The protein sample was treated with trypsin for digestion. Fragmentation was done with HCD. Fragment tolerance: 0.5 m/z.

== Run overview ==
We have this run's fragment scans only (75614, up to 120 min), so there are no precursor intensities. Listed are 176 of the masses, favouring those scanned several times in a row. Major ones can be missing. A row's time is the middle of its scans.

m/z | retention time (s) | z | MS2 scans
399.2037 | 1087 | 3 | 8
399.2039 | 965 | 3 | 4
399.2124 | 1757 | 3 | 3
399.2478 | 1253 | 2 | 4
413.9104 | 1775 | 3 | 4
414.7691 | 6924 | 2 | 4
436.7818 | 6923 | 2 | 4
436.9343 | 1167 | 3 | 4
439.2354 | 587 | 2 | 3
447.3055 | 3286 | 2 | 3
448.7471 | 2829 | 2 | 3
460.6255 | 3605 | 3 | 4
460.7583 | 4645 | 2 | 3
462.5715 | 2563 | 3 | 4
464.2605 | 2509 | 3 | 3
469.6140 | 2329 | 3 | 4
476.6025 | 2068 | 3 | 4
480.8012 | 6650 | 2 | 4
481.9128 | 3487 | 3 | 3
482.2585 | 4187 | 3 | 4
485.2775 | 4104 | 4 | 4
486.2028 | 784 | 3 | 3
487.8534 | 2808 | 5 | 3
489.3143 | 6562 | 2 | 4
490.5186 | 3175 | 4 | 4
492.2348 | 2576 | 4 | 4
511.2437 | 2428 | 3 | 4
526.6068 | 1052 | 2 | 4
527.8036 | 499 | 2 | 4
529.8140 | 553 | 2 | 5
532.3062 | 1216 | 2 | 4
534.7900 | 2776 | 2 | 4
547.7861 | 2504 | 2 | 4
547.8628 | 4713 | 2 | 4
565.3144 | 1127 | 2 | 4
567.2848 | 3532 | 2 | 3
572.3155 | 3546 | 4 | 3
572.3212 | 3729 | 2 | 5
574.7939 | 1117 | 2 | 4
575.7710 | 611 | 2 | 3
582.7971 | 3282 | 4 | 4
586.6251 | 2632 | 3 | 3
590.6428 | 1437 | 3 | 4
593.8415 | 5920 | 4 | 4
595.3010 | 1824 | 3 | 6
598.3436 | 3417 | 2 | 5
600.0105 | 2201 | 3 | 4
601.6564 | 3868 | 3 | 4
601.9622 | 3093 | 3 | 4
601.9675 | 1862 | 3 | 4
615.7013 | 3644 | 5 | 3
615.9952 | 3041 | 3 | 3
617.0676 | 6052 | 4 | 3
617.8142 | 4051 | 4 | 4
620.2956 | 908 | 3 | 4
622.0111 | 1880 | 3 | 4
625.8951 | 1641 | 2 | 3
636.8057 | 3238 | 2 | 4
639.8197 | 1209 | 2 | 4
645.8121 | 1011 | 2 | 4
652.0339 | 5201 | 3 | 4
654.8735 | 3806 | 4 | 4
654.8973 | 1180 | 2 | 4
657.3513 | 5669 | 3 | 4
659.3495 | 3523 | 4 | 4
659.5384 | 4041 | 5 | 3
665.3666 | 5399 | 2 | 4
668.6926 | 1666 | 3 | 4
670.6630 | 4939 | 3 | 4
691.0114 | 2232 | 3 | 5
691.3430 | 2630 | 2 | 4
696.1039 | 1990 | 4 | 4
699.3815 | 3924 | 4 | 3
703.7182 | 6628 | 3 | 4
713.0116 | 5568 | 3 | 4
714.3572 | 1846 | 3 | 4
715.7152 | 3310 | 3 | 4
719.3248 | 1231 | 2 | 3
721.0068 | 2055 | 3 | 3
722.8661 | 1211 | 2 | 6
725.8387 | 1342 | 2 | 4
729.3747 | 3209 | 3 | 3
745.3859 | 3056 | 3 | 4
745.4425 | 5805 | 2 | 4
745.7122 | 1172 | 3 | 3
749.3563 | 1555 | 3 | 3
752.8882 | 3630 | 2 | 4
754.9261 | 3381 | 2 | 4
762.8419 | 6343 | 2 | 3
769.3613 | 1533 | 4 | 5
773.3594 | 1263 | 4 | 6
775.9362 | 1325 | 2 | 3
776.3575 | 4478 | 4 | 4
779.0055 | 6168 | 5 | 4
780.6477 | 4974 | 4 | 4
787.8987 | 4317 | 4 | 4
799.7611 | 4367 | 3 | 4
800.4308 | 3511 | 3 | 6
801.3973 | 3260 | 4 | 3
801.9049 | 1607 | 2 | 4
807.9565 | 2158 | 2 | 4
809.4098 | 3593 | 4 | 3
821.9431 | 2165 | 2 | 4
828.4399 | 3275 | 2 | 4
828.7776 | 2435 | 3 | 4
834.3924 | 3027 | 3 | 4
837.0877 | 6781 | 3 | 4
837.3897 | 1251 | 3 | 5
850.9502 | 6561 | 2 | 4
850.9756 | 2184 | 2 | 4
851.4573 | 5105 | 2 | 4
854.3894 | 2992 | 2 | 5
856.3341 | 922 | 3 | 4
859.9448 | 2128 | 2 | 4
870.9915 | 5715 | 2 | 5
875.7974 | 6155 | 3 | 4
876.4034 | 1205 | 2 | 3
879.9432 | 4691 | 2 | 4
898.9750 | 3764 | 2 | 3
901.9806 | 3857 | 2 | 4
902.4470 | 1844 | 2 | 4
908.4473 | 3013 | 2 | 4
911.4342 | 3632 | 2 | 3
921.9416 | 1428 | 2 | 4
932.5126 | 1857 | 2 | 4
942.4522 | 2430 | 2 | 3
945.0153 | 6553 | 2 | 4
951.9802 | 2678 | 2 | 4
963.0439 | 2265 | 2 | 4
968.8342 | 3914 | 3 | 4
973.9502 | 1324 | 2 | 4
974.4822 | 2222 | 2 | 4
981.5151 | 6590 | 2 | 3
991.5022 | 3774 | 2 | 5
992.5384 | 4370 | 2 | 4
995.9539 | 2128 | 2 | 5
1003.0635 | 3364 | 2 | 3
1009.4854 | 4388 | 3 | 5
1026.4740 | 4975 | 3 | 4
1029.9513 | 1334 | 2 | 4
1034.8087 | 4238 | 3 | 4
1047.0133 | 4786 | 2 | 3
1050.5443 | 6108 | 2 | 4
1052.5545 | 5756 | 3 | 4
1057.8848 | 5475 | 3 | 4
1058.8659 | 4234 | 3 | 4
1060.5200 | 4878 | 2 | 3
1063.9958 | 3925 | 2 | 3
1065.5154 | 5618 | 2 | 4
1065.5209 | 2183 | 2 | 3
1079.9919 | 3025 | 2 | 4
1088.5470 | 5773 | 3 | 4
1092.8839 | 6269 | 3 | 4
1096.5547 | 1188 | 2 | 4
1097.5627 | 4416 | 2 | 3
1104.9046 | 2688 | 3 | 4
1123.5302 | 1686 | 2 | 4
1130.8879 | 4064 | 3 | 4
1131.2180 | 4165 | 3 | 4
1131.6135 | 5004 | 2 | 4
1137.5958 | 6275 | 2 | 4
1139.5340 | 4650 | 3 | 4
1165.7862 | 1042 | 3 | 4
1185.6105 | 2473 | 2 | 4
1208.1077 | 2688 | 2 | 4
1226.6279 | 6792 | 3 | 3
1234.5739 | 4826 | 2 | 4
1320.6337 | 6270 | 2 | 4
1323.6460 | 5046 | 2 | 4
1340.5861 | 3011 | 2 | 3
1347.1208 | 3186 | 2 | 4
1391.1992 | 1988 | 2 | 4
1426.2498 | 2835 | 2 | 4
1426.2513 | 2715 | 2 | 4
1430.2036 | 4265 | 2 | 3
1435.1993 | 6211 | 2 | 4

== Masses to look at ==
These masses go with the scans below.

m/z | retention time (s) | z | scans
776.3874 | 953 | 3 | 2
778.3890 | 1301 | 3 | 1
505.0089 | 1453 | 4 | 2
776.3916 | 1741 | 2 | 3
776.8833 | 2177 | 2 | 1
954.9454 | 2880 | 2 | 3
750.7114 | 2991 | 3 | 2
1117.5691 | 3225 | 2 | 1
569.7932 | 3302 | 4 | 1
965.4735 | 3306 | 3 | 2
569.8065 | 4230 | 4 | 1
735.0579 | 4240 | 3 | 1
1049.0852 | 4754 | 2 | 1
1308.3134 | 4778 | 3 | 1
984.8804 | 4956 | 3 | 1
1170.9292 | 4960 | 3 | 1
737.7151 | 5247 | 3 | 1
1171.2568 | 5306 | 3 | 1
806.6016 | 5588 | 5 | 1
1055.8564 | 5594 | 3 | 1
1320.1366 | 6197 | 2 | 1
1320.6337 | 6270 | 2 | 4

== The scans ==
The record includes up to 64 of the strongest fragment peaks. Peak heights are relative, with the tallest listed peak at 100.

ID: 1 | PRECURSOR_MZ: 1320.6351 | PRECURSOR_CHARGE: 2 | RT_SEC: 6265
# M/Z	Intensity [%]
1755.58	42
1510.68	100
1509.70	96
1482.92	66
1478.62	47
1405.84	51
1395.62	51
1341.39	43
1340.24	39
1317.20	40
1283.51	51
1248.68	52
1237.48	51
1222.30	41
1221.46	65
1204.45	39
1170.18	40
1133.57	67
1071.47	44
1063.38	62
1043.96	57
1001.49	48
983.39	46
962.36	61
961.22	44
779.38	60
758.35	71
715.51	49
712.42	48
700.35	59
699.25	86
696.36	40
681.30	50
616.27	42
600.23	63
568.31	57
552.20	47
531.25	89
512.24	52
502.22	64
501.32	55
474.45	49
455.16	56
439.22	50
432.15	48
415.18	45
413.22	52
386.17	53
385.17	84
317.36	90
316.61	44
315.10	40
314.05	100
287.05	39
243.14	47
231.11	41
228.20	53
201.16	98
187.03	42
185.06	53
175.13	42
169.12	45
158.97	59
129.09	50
Ions assigned: 317.36 [y3+], 531.25 [y5+], 715.51 [y7+], 1133.57 [y11+], 1248.68 [y12+], 1395.62 [y13+], 1509.70 [y14+], 1755.58 [y16+], 201.16 [b2+], 314.05 [b3+], 385.17 [b4+], 600.23 [b6+], 699.25 [b7+], 129.09 [y1-H2O+], 228.20 [y2-H2O+], 681.30 [b7-H2O+], 983.39 [b9-NH3+], 158.97 [immonium W], 1510.68 [y14+ iso1]
Top candidate: SLIASQVWDMNFDSDTN[Deamidated]AIDVAVK, probability 0.95

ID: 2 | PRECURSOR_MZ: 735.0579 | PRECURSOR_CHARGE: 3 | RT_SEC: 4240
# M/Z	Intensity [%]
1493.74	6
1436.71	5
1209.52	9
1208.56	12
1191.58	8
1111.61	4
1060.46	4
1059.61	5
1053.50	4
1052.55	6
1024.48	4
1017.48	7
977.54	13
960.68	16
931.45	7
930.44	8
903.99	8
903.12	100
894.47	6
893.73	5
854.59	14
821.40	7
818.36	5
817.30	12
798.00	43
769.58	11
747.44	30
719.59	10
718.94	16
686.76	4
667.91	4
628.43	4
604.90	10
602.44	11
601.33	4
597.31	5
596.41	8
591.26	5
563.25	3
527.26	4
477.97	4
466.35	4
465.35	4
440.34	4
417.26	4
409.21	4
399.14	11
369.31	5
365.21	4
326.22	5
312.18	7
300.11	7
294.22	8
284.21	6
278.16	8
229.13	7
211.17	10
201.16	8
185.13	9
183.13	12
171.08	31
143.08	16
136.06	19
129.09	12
Ions assigned: 294.22 [y2+], 365.21 [y3+], 183.13 [y3++], 1111.61 [y9+], 1208.56 [y10+], 604.90 [y10++], 1436.71 [y12+], 718.94 [y12++], 1493.74 [y13+], 747.44 [y13++], 798.00 [y14++], 903.12 [y16++], 602.44 [y16+++], 960.68 [y17++], 1052.55 [y19++], 171.08 [b2+], 284.21 [b3+], 399.14 [b4+], 628.43 [b12++], 129.09 [y1-H2O+], 930.44 [y8-H2O+], 1191.58 [y10-NH3+], 591.26 [b6-H2O+], 977.54 [b10-H2O+], 143.08 [a2+], 854.59 [y15++ or b16-H2O++], 136.06 [immonium Y], 1209.52 [y10+ iso1]
Top candidate: VALDPLTGPMPYQGRELAFK, probability 0.99

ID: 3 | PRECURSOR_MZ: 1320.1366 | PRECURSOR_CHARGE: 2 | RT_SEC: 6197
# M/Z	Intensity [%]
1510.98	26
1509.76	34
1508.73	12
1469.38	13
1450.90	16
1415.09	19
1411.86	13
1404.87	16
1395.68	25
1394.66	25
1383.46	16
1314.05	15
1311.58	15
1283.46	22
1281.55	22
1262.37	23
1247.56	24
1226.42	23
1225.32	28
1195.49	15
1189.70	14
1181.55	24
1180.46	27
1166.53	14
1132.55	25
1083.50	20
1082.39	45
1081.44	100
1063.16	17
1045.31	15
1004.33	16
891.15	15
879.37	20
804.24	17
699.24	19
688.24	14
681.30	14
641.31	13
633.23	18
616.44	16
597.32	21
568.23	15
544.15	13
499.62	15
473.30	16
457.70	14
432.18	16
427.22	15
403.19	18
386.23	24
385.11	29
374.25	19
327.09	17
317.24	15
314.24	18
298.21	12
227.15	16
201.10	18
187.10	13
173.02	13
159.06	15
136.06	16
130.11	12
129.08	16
Against scan 1, the neutral mass is about 1.00 Da lighter. Recurring here: that scan's b2+, b3+, b4+, b7+ and y3+.
Ions assigned: 317.24 [y3+], 1132.55 [y11+], 1247.56 [y12+], 1394.66 [y13+], 1508.73 [y14+], 201.10 [b2+], 314.24 [b3+], 385.11 [b4+], 699.24 [b7+], 129.08 [y1-H2O+], 681.30 [b7-H2O+], 173.02 [a2+], 159.06 [immonium W], 1395.68 [y13+ iso1]
Top candidate: SLIASQVWDMNFDSDTNAIDVAVK, probability 0.90

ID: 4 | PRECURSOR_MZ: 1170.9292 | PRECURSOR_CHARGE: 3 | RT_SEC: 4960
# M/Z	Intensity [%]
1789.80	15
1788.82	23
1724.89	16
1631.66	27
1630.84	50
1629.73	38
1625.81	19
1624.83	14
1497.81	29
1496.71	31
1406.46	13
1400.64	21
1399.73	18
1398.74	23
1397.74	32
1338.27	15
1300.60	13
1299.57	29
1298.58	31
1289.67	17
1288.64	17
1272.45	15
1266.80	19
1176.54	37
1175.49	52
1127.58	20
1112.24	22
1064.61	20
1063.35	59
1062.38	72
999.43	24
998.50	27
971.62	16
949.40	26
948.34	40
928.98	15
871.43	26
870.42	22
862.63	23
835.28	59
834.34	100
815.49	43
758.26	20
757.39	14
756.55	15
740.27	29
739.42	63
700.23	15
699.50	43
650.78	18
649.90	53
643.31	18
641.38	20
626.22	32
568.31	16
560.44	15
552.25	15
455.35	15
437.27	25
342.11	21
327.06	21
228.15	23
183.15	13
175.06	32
Ions assigned: 175.06 [y1+], 437.27 [y3+], 552.25 [y4+], 834.34 [y7+], 948.34 [y8+], 1062.38 [y9+], 1175.49 [y10+], 1288.64 [y11+], 1629.73 [y14+], 815.49 [y14++], 626.22 [b6+], 739.42 [b7+], 870.42 [b8+], 998.50 [b9+], 1298.58 [b12+], 649.90 [b12++], 1397.74 [b13+], 699.50 [b13++], 1496.71 [b14+], 1624.83 [b15+], 862.63 [b16++], 1112.24 [b21++], 1400.64 [y12-NH3+], 740.27 [b7+ iso1], 835.28 [y7+ iso1], 949.40 [y8+ iso1], 1063.35 [y9+ iso1], 1176.54 [y10+ iso1], 1299.57 [b12+ iso1], 1398.74 [b13+ iso1], 1497.81 [b14+ iso1]
Top candidate: IGDRIAIMQNGEVVQVGTPDEILNNPANDYVR, probability 0.75; else IGDRIAIMQNGEVVQVGTPDEIINNPANDYVR, probability 0.25
I/L variants: identical fragment masses.

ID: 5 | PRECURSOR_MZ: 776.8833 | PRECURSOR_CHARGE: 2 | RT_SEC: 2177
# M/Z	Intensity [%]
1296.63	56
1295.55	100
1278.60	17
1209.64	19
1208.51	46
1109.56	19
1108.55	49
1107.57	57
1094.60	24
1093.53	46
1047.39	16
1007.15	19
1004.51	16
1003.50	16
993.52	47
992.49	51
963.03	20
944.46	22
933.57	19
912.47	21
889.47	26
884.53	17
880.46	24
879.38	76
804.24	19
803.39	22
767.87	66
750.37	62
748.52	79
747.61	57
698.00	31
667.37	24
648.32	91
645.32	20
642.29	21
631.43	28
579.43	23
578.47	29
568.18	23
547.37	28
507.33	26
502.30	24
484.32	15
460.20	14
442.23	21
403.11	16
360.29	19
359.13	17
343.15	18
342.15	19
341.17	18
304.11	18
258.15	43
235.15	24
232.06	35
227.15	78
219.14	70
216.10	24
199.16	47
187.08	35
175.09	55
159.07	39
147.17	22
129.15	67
Ions assigned: 175.09 [y1+], 232.06 [y2+], 360.29 [y3+], 507.33 [y4+], 750.37 [y6+], 879.38 [y7+], 992.49 [y8+], 1093.53 [y9+], 547.37 [y9++], 1208.51 [y10+], 1295.55 [y11+], 648.32 [y11++], 698.00 [y12++], 159.07 [b2+], 258.15 [b3+], 460.20 [b5+], 803.39 [b8+], 342.15 [y3-H2O+], 1278.60 [y11-NH3+], 442.23 [b5-H2O+], 767.87 [p-H2O++], 880.46 [y7+ iso1], 1094.60 [y9+ iso1], 1209.64 [y10+ iso1], 1296.63 [y11+ iso1]
Top candidate: TGVSN[Deamidated]TLENEFKGR, probability 0.99

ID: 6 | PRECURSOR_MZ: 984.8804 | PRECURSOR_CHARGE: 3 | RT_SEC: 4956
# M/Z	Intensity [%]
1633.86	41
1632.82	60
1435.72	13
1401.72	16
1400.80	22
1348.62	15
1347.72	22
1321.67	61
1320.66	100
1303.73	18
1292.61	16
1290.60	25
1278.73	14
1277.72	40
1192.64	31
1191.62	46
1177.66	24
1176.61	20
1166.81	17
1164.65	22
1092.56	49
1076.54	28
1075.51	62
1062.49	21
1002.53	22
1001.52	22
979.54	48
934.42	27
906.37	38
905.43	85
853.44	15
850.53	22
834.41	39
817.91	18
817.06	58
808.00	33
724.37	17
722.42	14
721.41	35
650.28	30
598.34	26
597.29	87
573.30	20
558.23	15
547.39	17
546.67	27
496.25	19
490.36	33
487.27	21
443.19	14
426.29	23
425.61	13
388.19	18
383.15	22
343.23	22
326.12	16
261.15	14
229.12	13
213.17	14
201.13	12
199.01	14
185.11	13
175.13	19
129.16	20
Ions assigned: 175.13 [y1+], 388.19 [y4+], 487.27 [y5+], 650.28 [y6+], 721.41 [y7+], 834.41 [y8+], 905.43 [y9+], 1075.51 [y11+], 1176.61 [y12+], 1290.60 [y13+], 1347.72 [y14+], 1632.82 [y17+], 817.06 [y17++], 426.29 [b4+], 597.29 [b5+], 850.53 [b8+], 425.61 [b8++], 979.54 [b9+], 490.36 [b9++], 1092.56 [b10+], 546.67 [b10++], 1191.62 [b11+], 229.12 [y2-NH3+], 1001.52 [y10-NH3+], 808.00 [y17-H2O++], 1303.73 [b12-NH3+], 1400.80 [b13-NH3+], 1320.66 [b12+ or y26++], 598.34 [b5+ iso1], 722.42 [y7+ iso1], 906.37 [y9+ iso1], 1076.54 [y11+ iso1], 1192.64 [b11+ iso1], 1348.62 [y14+ iso1], 1401.72 [b13-NH3+ iso1], 1633.86 [y17+ iso1]
Top candidate: RGVLK[Carbamyl]PGVELVEPTSGNTGIALAYVAAAR, probability 0.90

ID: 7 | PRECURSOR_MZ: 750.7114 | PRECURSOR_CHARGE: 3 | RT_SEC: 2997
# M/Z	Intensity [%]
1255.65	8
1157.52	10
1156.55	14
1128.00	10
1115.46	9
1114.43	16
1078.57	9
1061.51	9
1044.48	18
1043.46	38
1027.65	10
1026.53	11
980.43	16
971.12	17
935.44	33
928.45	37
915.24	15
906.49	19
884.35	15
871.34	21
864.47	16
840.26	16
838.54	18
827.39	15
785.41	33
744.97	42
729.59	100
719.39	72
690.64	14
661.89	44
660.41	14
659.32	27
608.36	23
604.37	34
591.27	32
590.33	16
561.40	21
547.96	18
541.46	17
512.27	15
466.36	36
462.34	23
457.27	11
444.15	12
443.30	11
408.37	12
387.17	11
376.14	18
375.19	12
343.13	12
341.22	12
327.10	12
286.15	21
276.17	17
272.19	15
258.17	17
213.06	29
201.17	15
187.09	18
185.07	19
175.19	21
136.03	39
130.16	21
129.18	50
Ions assigned: 276.17 [y2+], 375.19 [y3+], 512.27 [y4+], 659.32 [y5+], 871.34 [y7+], 928.45 [y8+], 1043.46 [y9+], 1156.55 [y10+], 272.19 [b2+], 343.13 [b3+], 444.15 [b4+], 591.27 [b5+], 719.39 [b6+], 466.36 [b8++], 547.96 [b9++], 604.37 [b10++], 661.89 [b11++], 690.64 [b12++], 258.17 [y2-H2O+], 129.18 [a1+], 744.97 [p-H2O+++], 136.03 [immonium Y], 1044.48 [y9+ iso1], 1157.52 [y10+ iso1]
Top candidate: RDATFKPDYLDGLVM[Oxidation]HVEK, probability 0.99

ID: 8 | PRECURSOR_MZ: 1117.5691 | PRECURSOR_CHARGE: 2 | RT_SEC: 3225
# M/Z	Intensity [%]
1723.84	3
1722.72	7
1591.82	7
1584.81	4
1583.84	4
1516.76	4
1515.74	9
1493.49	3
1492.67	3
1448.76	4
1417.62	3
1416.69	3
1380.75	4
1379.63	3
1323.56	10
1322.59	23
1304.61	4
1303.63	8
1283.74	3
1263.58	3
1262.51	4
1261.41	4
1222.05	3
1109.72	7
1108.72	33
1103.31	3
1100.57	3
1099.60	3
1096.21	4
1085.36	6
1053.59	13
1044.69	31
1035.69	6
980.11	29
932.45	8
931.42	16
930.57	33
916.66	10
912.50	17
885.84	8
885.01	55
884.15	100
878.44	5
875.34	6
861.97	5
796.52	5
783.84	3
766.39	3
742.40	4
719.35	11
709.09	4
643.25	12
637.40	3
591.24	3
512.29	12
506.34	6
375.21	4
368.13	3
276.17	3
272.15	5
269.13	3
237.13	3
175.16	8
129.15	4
Relative to scan 7, this peptide measures about 15.99 Da lighter. The peaks in common include that scan's b2+, b5+, b6+, y2+, y3+ and y4+. Shifted by that mass: that scan's y5+ to 643.25, y8+ to 912.50.
Ions assigned: 276.17 [y2+], 375.21 [y3+], 512.29 [y4+], 643.25 [y5+], 742.40 [y6+], 912.50 [y8+], 1303.63 [y11+], 1515.74 [y13+], 272.15 [b2+], 591.24 [b5+], 719.35 [b6+], 931.42 [b8+], 1322.59 [b11+], 1379.63 [b12+], 1492.67 [b13+], 1591.82 [b14+], 1722.72 [b15+], 930.57 [b16++], 980.11 [b17++], 1044.69 [b18++], 1108.72 [p-H2O++], 932.45 [b8+ iso1], 1323.56 [b11+ iso1], 1380.75 [b12+ iso1], 1516.76 [y13+ iso1], 1723.84 [b15+ iso1]
Top candidate: RDATFKPDYLDGLVMHVEK, probability 0.99

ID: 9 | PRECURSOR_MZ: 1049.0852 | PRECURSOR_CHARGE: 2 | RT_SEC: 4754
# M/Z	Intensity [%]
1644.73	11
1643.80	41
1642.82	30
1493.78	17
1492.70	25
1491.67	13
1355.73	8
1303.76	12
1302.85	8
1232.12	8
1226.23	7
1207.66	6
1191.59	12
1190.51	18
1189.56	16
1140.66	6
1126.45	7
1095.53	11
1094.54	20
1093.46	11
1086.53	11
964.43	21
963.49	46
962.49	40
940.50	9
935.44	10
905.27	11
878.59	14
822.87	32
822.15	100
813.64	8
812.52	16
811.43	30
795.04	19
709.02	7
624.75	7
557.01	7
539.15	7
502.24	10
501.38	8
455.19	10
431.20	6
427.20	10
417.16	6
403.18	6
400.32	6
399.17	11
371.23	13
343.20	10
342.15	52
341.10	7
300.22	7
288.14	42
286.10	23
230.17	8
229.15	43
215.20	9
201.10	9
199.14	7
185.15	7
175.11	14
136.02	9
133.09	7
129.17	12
Ions assigned: 175.11 [y1+], 288.14 [y2+], 403.18 [y3+], 502.24 [y4+], 811.43 [y7+], 1086.53 [y9+], 1302.85 [y11+], 709.02 [y12++], 1642.82 [y14+], 822.15 [y14++], 878.59 [y15++], 935.44 [y16++], 229.15 [b2+], 342.15 [b3+], 455.19 [b4+], 962.49 [b17++], 1140.66 [b10-H2O+], 201.10 [a2+], 427.20 [a4+], 1355.73 [a12+], 812.52 [y7+ iso1]
Top candidate: VELLPENSEFKPIVVDLR, probability 0.99

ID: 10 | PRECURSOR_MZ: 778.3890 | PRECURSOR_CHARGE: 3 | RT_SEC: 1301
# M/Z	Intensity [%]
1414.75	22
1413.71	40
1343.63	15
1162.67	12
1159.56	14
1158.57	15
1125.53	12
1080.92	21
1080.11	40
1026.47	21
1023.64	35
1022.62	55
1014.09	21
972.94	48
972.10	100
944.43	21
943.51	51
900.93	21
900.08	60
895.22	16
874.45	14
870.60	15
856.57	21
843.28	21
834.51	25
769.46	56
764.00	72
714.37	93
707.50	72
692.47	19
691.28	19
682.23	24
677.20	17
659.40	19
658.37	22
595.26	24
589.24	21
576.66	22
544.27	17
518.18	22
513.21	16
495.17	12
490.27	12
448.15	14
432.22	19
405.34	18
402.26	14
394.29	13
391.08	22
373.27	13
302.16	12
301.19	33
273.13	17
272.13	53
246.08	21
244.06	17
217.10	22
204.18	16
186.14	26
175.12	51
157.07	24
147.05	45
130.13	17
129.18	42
Ions assigned: 147.05 [y1+], 432.22 [y3+], 658.37 [y5+], 843.28 [y7+], 1413.71 [y12+], 707.50 [y12++], 764.00 [y13++], 856.57 [y15++], 900.08 [y16++], 943.51 [y17++], 972.10 [y18++], 1022.62 [y19++], 682.23 [y19+++], 1080.11 [y20++], 175.12 [b2+], 391.08 [b4+], 448.15 [b5+], 895.22 [b18++], 129.18 [y1-H2O+], 157.07 [b2-H2O+], 272.13 [b3-H2O+], 1343.63 [b14-H2O+], 1414.75 [y12+ iso1]
Top candidate: SSDTGSSNALPKESENAIIREK, probability 0.99

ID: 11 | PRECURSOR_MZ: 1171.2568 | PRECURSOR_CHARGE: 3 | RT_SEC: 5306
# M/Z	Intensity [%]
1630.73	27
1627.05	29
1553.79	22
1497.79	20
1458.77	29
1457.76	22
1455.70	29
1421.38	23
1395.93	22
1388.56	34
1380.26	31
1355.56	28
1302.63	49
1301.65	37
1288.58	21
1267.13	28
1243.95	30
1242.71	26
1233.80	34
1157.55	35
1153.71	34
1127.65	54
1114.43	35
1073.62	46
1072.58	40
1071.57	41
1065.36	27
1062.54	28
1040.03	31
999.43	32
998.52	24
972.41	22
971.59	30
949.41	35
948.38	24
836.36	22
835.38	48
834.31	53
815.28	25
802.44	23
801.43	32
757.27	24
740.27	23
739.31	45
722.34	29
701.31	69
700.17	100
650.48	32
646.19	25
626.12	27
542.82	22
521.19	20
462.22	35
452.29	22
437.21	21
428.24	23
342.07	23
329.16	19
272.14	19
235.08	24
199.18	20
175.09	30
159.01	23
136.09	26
Ions assigned: 175.09 [y1+], 437.21 [y3+], 834.31 [y7+], 948.38 [y8+], 1062.54 [y9+], 1288.58 [y11+], 626.12 [b6+], 739.31 [b7+], 998.52 [b9+], 650.48 [b12++], 700.17 [b13++], 1497.79 [b14+], 1388.56 [b26++], 722.34 [b7-NH3+], 136.09 [immonium Y], 740.27 [b7+ iso1]
Top candidate: IGDRIAIMQN[Deamidated]GEVVQVGTPDEIINNPANDYVR, probability 0.65; else IGDRIAIMQ[Deamidated]NGEVVQVGTPDEILNNPANDYVR, probability 0.15; else IGDRIAIMQ[Deamidated]NGEVVQVGTPDEIINNPANDYVR, probability 0.05

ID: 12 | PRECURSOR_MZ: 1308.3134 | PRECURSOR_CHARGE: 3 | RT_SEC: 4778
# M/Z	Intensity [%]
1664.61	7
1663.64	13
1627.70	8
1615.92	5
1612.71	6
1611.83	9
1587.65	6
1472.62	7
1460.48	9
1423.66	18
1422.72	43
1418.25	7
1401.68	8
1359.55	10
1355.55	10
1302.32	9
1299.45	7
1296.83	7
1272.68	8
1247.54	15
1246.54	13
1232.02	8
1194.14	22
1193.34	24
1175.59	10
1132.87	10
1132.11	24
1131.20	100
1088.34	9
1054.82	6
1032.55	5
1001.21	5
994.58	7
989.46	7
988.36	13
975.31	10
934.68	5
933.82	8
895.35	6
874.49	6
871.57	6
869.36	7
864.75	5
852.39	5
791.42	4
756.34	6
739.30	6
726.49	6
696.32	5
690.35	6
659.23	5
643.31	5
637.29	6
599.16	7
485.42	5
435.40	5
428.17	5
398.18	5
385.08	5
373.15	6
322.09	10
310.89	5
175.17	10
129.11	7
Ions assigned: 175.17 [y1+], 322.09 [y2+], 599.16 [y4+], 975.31 [y7+], 1088.34 [y8+], 1175.59 [y9+], 1246.54 [y10+], 1359.55 [y11+], 1460.48 [y12+], 696.32 [b6+], 895.35 [b8+], 726.49 [b13++], 1232.02 [b22++], 1418.25 [b26++], 428.17 [b4-H2O+], 1302.32 [p-H2O+++]
Top candidate: WSDGLHQAVEAKEGVEIQNENQTLASITFQNYFR, probability 0.75; else WSDGLHQAVEAKEGVQIQNENQTLASITFQNYFR isolated at M+1, probability 0.10
Different peptides fit this precursor.

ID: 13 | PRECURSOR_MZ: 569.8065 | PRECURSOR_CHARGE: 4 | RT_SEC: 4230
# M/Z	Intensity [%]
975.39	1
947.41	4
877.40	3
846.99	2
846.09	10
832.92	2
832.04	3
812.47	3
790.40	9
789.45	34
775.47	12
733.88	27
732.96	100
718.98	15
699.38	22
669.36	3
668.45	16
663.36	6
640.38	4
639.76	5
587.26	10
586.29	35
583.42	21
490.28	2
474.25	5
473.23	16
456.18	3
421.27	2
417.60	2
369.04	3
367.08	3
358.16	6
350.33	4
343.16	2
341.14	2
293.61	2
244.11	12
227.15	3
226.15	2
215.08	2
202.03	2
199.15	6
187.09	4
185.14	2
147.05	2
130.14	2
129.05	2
Ions assigned: 147.05 [y1+], 244.11 [y2+], 473.23 [y4+], 586.29 [y5+], 293.61 [y5++], 699.38 [y6+], 350.33 [y6++], 583.42 [b9++], 639.76 [b10++], 668.45 [b11++], 732.96 [b12++], 789.45 [b13++], 846.09 [b14++], 227.15 [y2-NH3+], 341.14 [y3-NH3+], 456.18 [y4-NH3+], 474.25 [y4+ iso1], 587.26 [y5+ iso1]
Top candidate: AFRDYLRQDIGEILIDNPK, probability 0.99

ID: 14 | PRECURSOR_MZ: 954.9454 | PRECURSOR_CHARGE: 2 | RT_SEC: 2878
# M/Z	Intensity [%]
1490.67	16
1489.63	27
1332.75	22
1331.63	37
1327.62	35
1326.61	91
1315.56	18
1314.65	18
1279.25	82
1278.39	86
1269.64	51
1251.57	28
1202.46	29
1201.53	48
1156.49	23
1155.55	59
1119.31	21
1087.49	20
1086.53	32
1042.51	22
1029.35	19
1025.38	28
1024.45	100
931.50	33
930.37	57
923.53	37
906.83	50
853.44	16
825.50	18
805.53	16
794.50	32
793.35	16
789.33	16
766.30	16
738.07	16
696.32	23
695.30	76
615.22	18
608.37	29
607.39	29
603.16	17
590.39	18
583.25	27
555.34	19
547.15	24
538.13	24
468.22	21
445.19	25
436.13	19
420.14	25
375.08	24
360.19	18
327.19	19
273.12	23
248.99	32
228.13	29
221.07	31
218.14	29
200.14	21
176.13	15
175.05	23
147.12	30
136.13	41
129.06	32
Ions assigned: 147.12 [y1+], 218.14 [y2+], 445.19 [y4+], 608.37 [y5+], 695.30 [y6+], 794.50 [y7+], 923.53 [y8+], 1024.45 [y9+], 1155.55 [y10+], 1269.64 [y11+], 1326.61 [y12+], 1489.63 [y13+], 248.99 [b2+], 420.14 [b4+], 583.25 [b5+], 129.06 [y1-H2O+], 200.14 [y2-H2O+], 590.39 [y5-H2O+], 1251.57 [y11-H2O+], 793.35 [y14-H2O++], 221.07 [a2+], 555.34 [a5+], 136.13 [immonium Y], 696.32 [y6+ iso1], 1025.38 [y9+ iso1], 1156.49 [y10+ iso1], 1327.62 [y12+ iso1], 1490.67 [y13+ iso1]
Top candidate: FTGNYGNMTEVSYQVAK, probability 0.99

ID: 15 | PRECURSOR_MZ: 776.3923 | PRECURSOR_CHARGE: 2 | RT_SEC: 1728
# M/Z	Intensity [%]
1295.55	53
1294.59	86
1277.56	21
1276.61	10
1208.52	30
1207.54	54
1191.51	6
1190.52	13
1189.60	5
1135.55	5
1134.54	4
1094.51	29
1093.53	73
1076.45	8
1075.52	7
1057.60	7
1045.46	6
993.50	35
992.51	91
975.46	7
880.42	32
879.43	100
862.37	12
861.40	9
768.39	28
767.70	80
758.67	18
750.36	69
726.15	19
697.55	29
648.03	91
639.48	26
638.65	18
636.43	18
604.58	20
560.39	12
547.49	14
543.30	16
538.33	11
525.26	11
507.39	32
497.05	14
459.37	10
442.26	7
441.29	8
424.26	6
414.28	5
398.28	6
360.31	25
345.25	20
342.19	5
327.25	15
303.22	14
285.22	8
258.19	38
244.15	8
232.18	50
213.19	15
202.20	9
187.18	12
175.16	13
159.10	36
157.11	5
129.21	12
Compared with scan 5, the neutral mass is about 0.98 Da lighter. Recurring here: scan 5's y4+, y6+, y7+, y8+, y9+, y9++, y11++ and y12++.
Ions assigned: 175.16 [y1+], 232.18 [y2+], 360.31 [y3+], 507.39 [y4+], 636.43 [y5+], 750.36 [y6+], 879.43 [y7+], 992.51 [y8+], 497.05 [y8++], 1093.53 [y9+], 547.49 [y9++], 1207.54 [y10+], 604.58 [y10++], 1294.59 [y11+], 648.03 [y11++], 697.55 [y12++], 726.15 [y13++], 159.10 [b2+], 258.19 [b3+], 345.25 [b4+], 459.37 [b5+], 560.39 [b6+], 1045.46 [b10+], 157.11 [y1-H2O+], 342.19 [y3-H2O+], 861.40 [y7-H2O+], 862.37 [y7-NH3+], 975.46 [y8-NH3+], 1075.52 [y9-H2O+], 1076.45 [y9-NH3+], 538.33 [y9-H2O++], 1189.60 [y10-H2O+], 1190.52 [y10-NH3+], 1276.61 [y11-H2O+], 1277.56 [y11-NH3+], 327.25 [b4-H2O+], 441.29 [b5-H2O+], 543.30 [b6-NH3+], 767.70 [p-H2O++], 880.42 [y7+ iso1], 993.50 [y8+ iso1], 1094.51 [y9+ iso1], 1191.51 [y10-NH3+ iso1], 1208.52 [y10+ iso1], 1295.55 [y11+ iso1]
Top candidate: TGVSNTLENEFKGR, probability 0.99

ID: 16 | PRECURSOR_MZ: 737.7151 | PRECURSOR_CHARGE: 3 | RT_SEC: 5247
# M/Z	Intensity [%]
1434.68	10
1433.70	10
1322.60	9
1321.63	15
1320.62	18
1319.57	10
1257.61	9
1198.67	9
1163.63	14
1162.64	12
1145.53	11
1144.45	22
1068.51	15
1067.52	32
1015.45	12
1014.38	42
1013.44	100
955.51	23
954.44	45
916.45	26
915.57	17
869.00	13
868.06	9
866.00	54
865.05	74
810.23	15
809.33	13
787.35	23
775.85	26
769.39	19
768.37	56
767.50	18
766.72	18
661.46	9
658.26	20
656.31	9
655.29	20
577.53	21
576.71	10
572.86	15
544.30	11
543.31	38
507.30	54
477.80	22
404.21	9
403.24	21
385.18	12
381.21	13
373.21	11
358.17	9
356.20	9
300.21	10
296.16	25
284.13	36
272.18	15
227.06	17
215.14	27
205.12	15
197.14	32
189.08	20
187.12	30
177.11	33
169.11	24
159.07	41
Ions assigned: 272.18 [y2+], 373.21 [y3+], 187.12 [y3++], 543.31 [y5+], 658.26 [y6+], 787.35 [y7+], 916.45 [y8+], 1013.44 [y9+], 507.30 [y9++], 1144.45 [y10+], 572.86 [y10++], 1257.61 [y11+], 655.29 [b5+], 768.37 [b6+], 954.44 [b7+], 477.80 [b7++], 1067.52 [b8+], 1198.67 [b9+], 915.57 [y15-H2O++], 159.07 [immonium W], 544.30 [y5+ iso1], 656.31 [b5+ iso1], 769.39 [b6+ iso1], 955.51 [b7+ iso1], 1014.38 [y9+ iso1], 1068.51 [b8+ iso1], 1145.53 [y10+ iso1]
Top candidate: LHLYQIWIMPEEN[Deamidated]GITPR, probability 0.98

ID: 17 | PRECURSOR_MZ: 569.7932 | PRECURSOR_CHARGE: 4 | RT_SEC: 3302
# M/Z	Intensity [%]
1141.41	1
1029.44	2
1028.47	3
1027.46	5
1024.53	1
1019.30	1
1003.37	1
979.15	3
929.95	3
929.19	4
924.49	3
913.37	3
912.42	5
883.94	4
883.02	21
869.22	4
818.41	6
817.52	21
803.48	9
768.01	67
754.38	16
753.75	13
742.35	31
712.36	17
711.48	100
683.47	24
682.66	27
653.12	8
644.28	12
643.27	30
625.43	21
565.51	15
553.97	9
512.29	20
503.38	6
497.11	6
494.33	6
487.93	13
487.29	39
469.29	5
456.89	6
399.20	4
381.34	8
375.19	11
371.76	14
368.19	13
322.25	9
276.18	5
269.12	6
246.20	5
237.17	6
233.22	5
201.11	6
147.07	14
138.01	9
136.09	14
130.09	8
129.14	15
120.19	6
Relative to scan 8, this peptide measures about 42.02 Da heavier. Recurring here: that scan's y2+, y3+, y4+, y5+, y6+ and y8+.
Ions assigned: 147.07 [y1+], 276.18 [y2+], 375.19 [y3+], 512.29 [y4+], 643.27 [y5+], 322.25 [y5++], 742.35 [y6+], 371.76 [y6++], 912.42 [y8+], 456.89 [y8++], 1027.46 [y9+], 381.34 [b6++], 487.29 [b8++], 625.43 [b10++], 682.66 [b11++], 711.48 [b12++], 768.01 [b13++], 817.52 [b14++], 883.02 [b15++], 129.14 [y1-H2O+], 494.33 [y4-H2O+], 368.19 [b3-NH3+], 565.51 [p-H2O++++], 120.19 [immonium F], 136.09 [immonium Y], 644.28 [y5+ iso1], 913.37 [y8+ iso1], 1028.47 [y9+ iso1]
Top candidate: [Acetyl]-RDATFKPDYLDGLVMHVEK, probability 0.75

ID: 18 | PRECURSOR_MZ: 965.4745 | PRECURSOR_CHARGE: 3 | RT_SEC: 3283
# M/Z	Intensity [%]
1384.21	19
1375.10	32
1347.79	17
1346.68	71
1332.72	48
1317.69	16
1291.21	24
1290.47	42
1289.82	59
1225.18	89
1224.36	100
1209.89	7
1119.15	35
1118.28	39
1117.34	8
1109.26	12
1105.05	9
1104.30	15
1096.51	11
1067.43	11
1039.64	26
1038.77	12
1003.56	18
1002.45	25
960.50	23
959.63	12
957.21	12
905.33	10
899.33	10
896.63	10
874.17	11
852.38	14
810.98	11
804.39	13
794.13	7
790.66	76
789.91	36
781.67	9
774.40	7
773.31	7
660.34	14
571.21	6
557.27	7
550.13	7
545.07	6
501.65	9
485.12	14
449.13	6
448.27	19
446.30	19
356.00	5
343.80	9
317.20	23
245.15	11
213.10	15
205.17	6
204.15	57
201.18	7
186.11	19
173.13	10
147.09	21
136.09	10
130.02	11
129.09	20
Ions assigned: 147.09 [y1+], 204.15 [y2+], 317.20 [y3+], 448.27 [y4+], 660.34 [y6+], 960.50 [y17++], 201.18 [b2+], 1332.72 [b12+], 1067.43 [b19++], 1118.28 [b20++], 1224.36 [b22++], 1289.82 [b23++], 1375.10 [b25++], 129.09 [y1-H2O+], 186.11 [y2-H2O+], 173.13 [a2+], 1002.45 [y18-NH3++ or y18-H2O++], 1109.26 [b20-H2O++ or y20-NH3++], 959.63 [p-H2O+++], 449.13 [y4+ iso1]
Top candidate: SIMELSGRTENNRVVNFEGTPDMIGK, probability 0.98

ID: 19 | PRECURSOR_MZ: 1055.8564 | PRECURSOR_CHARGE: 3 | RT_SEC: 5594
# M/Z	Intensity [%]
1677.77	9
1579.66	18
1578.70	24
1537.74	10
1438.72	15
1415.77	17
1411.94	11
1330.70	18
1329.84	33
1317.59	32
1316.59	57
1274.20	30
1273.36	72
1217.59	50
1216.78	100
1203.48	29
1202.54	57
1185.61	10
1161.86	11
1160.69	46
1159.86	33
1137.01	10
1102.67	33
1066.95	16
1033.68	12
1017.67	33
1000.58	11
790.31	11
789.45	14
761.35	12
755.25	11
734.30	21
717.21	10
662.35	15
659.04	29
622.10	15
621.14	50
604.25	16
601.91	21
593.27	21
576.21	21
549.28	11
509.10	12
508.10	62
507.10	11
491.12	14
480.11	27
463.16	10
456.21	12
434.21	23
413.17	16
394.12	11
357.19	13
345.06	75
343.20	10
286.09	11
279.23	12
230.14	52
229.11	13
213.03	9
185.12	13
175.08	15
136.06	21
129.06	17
Ions assigned: 175.08 [y1+], 434.21 [y3+], 549.28 [y4+], 662.35 [y5+], 761.35 [y6+], 1202.54 [y10+], 601.91 [y10++], 1316.59 [y11+], 659.04 [y11++], 1415.77 [y12+], 1578.70 [y13+], 1677.77 [y14+], 1017.67 [y17++], 1066.95 [y18++], 1102.67 [y19++], 1159.86 [y20++], 1216.78 [y21++], 1273.36 [y22++], 1329.84 [y23++], 230.14 [b2+], 345.06 [b3+], 508.10 [b4+], 621.14 [b5+], 734.30 [b6+], 1185.61 [y10-NH3+], 213.03 [b2-NH3+], 491.12 [b4-NH3+], 604.25 [b5-NH3+], 717.21 [b6-NH3+], 480.11 [a4+], 136.06 [immonium Y], 509.10 [b4+ iso1], 622.10 [b5+ iso1], 1203.48 [y10+ iso1], 1317.59 [y11+ iso1], 1579.66 [y13+ iso1]
Top candidate: NDDYLILDAVNNQVYVNPTNEVIDKMR, probability 0.99

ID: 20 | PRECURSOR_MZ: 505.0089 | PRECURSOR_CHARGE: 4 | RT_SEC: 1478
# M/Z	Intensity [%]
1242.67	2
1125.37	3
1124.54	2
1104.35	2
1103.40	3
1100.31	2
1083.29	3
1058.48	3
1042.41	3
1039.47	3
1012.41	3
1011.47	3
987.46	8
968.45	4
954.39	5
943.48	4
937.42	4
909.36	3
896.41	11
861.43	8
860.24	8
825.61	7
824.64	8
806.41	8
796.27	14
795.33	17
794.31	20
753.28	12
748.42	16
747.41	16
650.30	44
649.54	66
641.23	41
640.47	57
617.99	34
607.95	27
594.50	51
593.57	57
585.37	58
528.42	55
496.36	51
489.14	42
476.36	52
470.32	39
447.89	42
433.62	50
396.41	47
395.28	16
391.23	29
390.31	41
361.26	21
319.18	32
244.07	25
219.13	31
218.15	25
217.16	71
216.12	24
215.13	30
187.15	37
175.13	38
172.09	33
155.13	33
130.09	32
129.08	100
Ions assigned: nothing assigned
Top candidate: not identified

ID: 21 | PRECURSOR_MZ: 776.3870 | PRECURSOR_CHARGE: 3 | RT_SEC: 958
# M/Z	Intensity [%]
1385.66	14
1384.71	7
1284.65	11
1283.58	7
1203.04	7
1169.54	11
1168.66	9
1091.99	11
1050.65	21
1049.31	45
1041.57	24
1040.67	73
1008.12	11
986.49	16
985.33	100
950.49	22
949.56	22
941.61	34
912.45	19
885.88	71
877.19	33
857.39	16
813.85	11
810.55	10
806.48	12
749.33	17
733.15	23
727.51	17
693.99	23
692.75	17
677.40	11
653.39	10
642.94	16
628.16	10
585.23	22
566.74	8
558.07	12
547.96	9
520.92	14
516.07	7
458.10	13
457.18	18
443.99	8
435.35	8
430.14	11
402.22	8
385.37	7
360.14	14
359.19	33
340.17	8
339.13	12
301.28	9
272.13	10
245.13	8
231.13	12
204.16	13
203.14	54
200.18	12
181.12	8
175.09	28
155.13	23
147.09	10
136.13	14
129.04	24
Ions assigned: 175.09 [y1+], 457.18 [y4+], 677.40 [y6+], 339.13 [y6++], 806.48 [y7+], 877.19 [y8+], 1040.67 [y9+], 520.92 [y9++], 1168.66 [y10+], 1283.58 [y11+], 1384.71 [y12+], 692.75 [y12++], 749.33 [y13++], 813.85 [y14++], 857.39 [y15++], 885.88 [y16++], 949.56 [y17++], 985.33 [y18++], 1049.31 [y19++], 231.13 [b2+], 359.19 [b3+], 430.14 [b4+], 558.07 [b5+], 203.14 [a2+], 402.22 [a4+], 136.13 [immonium Y], 1041.57 [y9+ iso1]
Top candidate: VMQAQGSQLTN[Deamidated]KYAEGYPGKR, probability 0.90

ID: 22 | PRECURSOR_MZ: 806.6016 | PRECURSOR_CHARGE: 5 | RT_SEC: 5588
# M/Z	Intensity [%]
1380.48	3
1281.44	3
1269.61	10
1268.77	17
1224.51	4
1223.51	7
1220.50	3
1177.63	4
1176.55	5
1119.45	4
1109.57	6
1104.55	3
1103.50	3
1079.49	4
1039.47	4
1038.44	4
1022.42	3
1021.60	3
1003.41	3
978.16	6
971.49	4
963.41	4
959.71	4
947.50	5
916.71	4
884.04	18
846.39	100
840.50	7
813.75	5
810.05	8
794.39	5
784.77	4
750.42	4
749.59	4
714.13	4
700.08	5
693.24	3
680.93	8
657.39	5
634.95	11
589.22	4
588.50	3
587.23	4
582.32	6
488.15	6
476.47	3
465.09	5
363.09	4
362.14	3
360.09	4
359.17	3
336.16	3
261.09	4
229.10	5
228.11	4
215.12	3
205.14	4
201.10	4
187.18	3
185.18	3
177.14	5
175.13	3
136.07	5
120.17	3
Ions assigned: 175.13 [y1+], 582.32 [y4+], 1038.44 [y8+], 1109.57 [y9+], 1223.51 [y10+], 1268.77 [y23++], 846.39 [y23+++], 884.04 [y24+++], 205.14 [b2+], 336.16 [b3+], 465.09 [b4+], 693.24 [b6+], 794.39 [b7+], 1022.42 [b9+], 1281.44 [b11+], 1380.48 [b12+], 177.14 [a2+], 120.17 [immonium F], 136.07 [immonium Y], 1224.51 [y10+ iso1]
Top candidate: GFMEVETPMMQVIPGGAAARPFITHHNALDLDMYLR, probability 0.99

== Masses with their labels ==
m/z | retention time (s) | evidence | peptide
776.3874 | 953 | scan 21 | VMQAQGSQLTN[Deamidated]KYAEGYPGKR
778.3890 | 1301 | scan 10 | SSDTGSSNALPKESENAIIREK
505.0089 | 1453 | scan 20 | unassigned
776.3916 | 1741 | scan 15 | TGVSNTLENEFKGR
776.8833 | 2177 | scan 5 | TGVSN[Deamidated]TLENEFKGR
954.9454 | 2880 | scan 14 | FTGNYGNMTEVSYQVAK
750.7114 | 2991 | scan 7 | RDATFKPDYLDGLVM[Oxidation]HVEK
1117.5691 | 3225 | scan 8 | RDATFKPDYLDGLVMHVEK
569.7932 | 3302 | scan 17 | [Acetyl]-RDATFKPDYLDGLVMHVEK (uncertain)
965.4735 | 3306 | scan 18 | SIMELSGRTENNRVVNFEGTPDMIGK
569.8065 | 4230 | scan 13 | AFRDYLRQDIGEILIDNPK
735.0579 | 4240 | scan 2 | VALDPLTGPMPYQGRELAFK
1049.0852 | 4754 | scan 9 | VELLPENSEFKPIVVDLR
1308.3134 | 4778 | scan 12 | WSDGLHQAVEAKEGVEIQNENQTLASITFQNYFR (uncertain)
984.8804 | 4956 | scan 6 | RGVLK[Carbamyl]PGVELVEPTSGNTGIALAYVAAAR
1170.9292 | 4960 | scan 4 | IGDRIAIMQNGEVVQVGTPDEILNNPANDYVR (I or L uncertain)
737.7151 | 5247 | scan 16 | LHLYQIWIMPEEN[Deamidated]GITPR
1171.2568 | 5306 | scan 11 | IGDRIAIMQN[Deamidated]GEVVQVGTPDEIINNPANDYVR (site uncertain)
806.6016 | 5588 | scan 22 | GFMEVETPMMQVIPGGAAARPFITHHNALDLDMYLR
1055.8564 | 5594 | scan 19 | NDDYLILDAVNNQVYVNPTNEVIDKMR
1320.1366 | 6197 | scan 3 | SLIASQVWDMNFDSDTNAIDVAVK
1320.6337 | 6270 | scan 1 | SLIASQVWDMNFDSDTN[Deamidated]AIDVAVK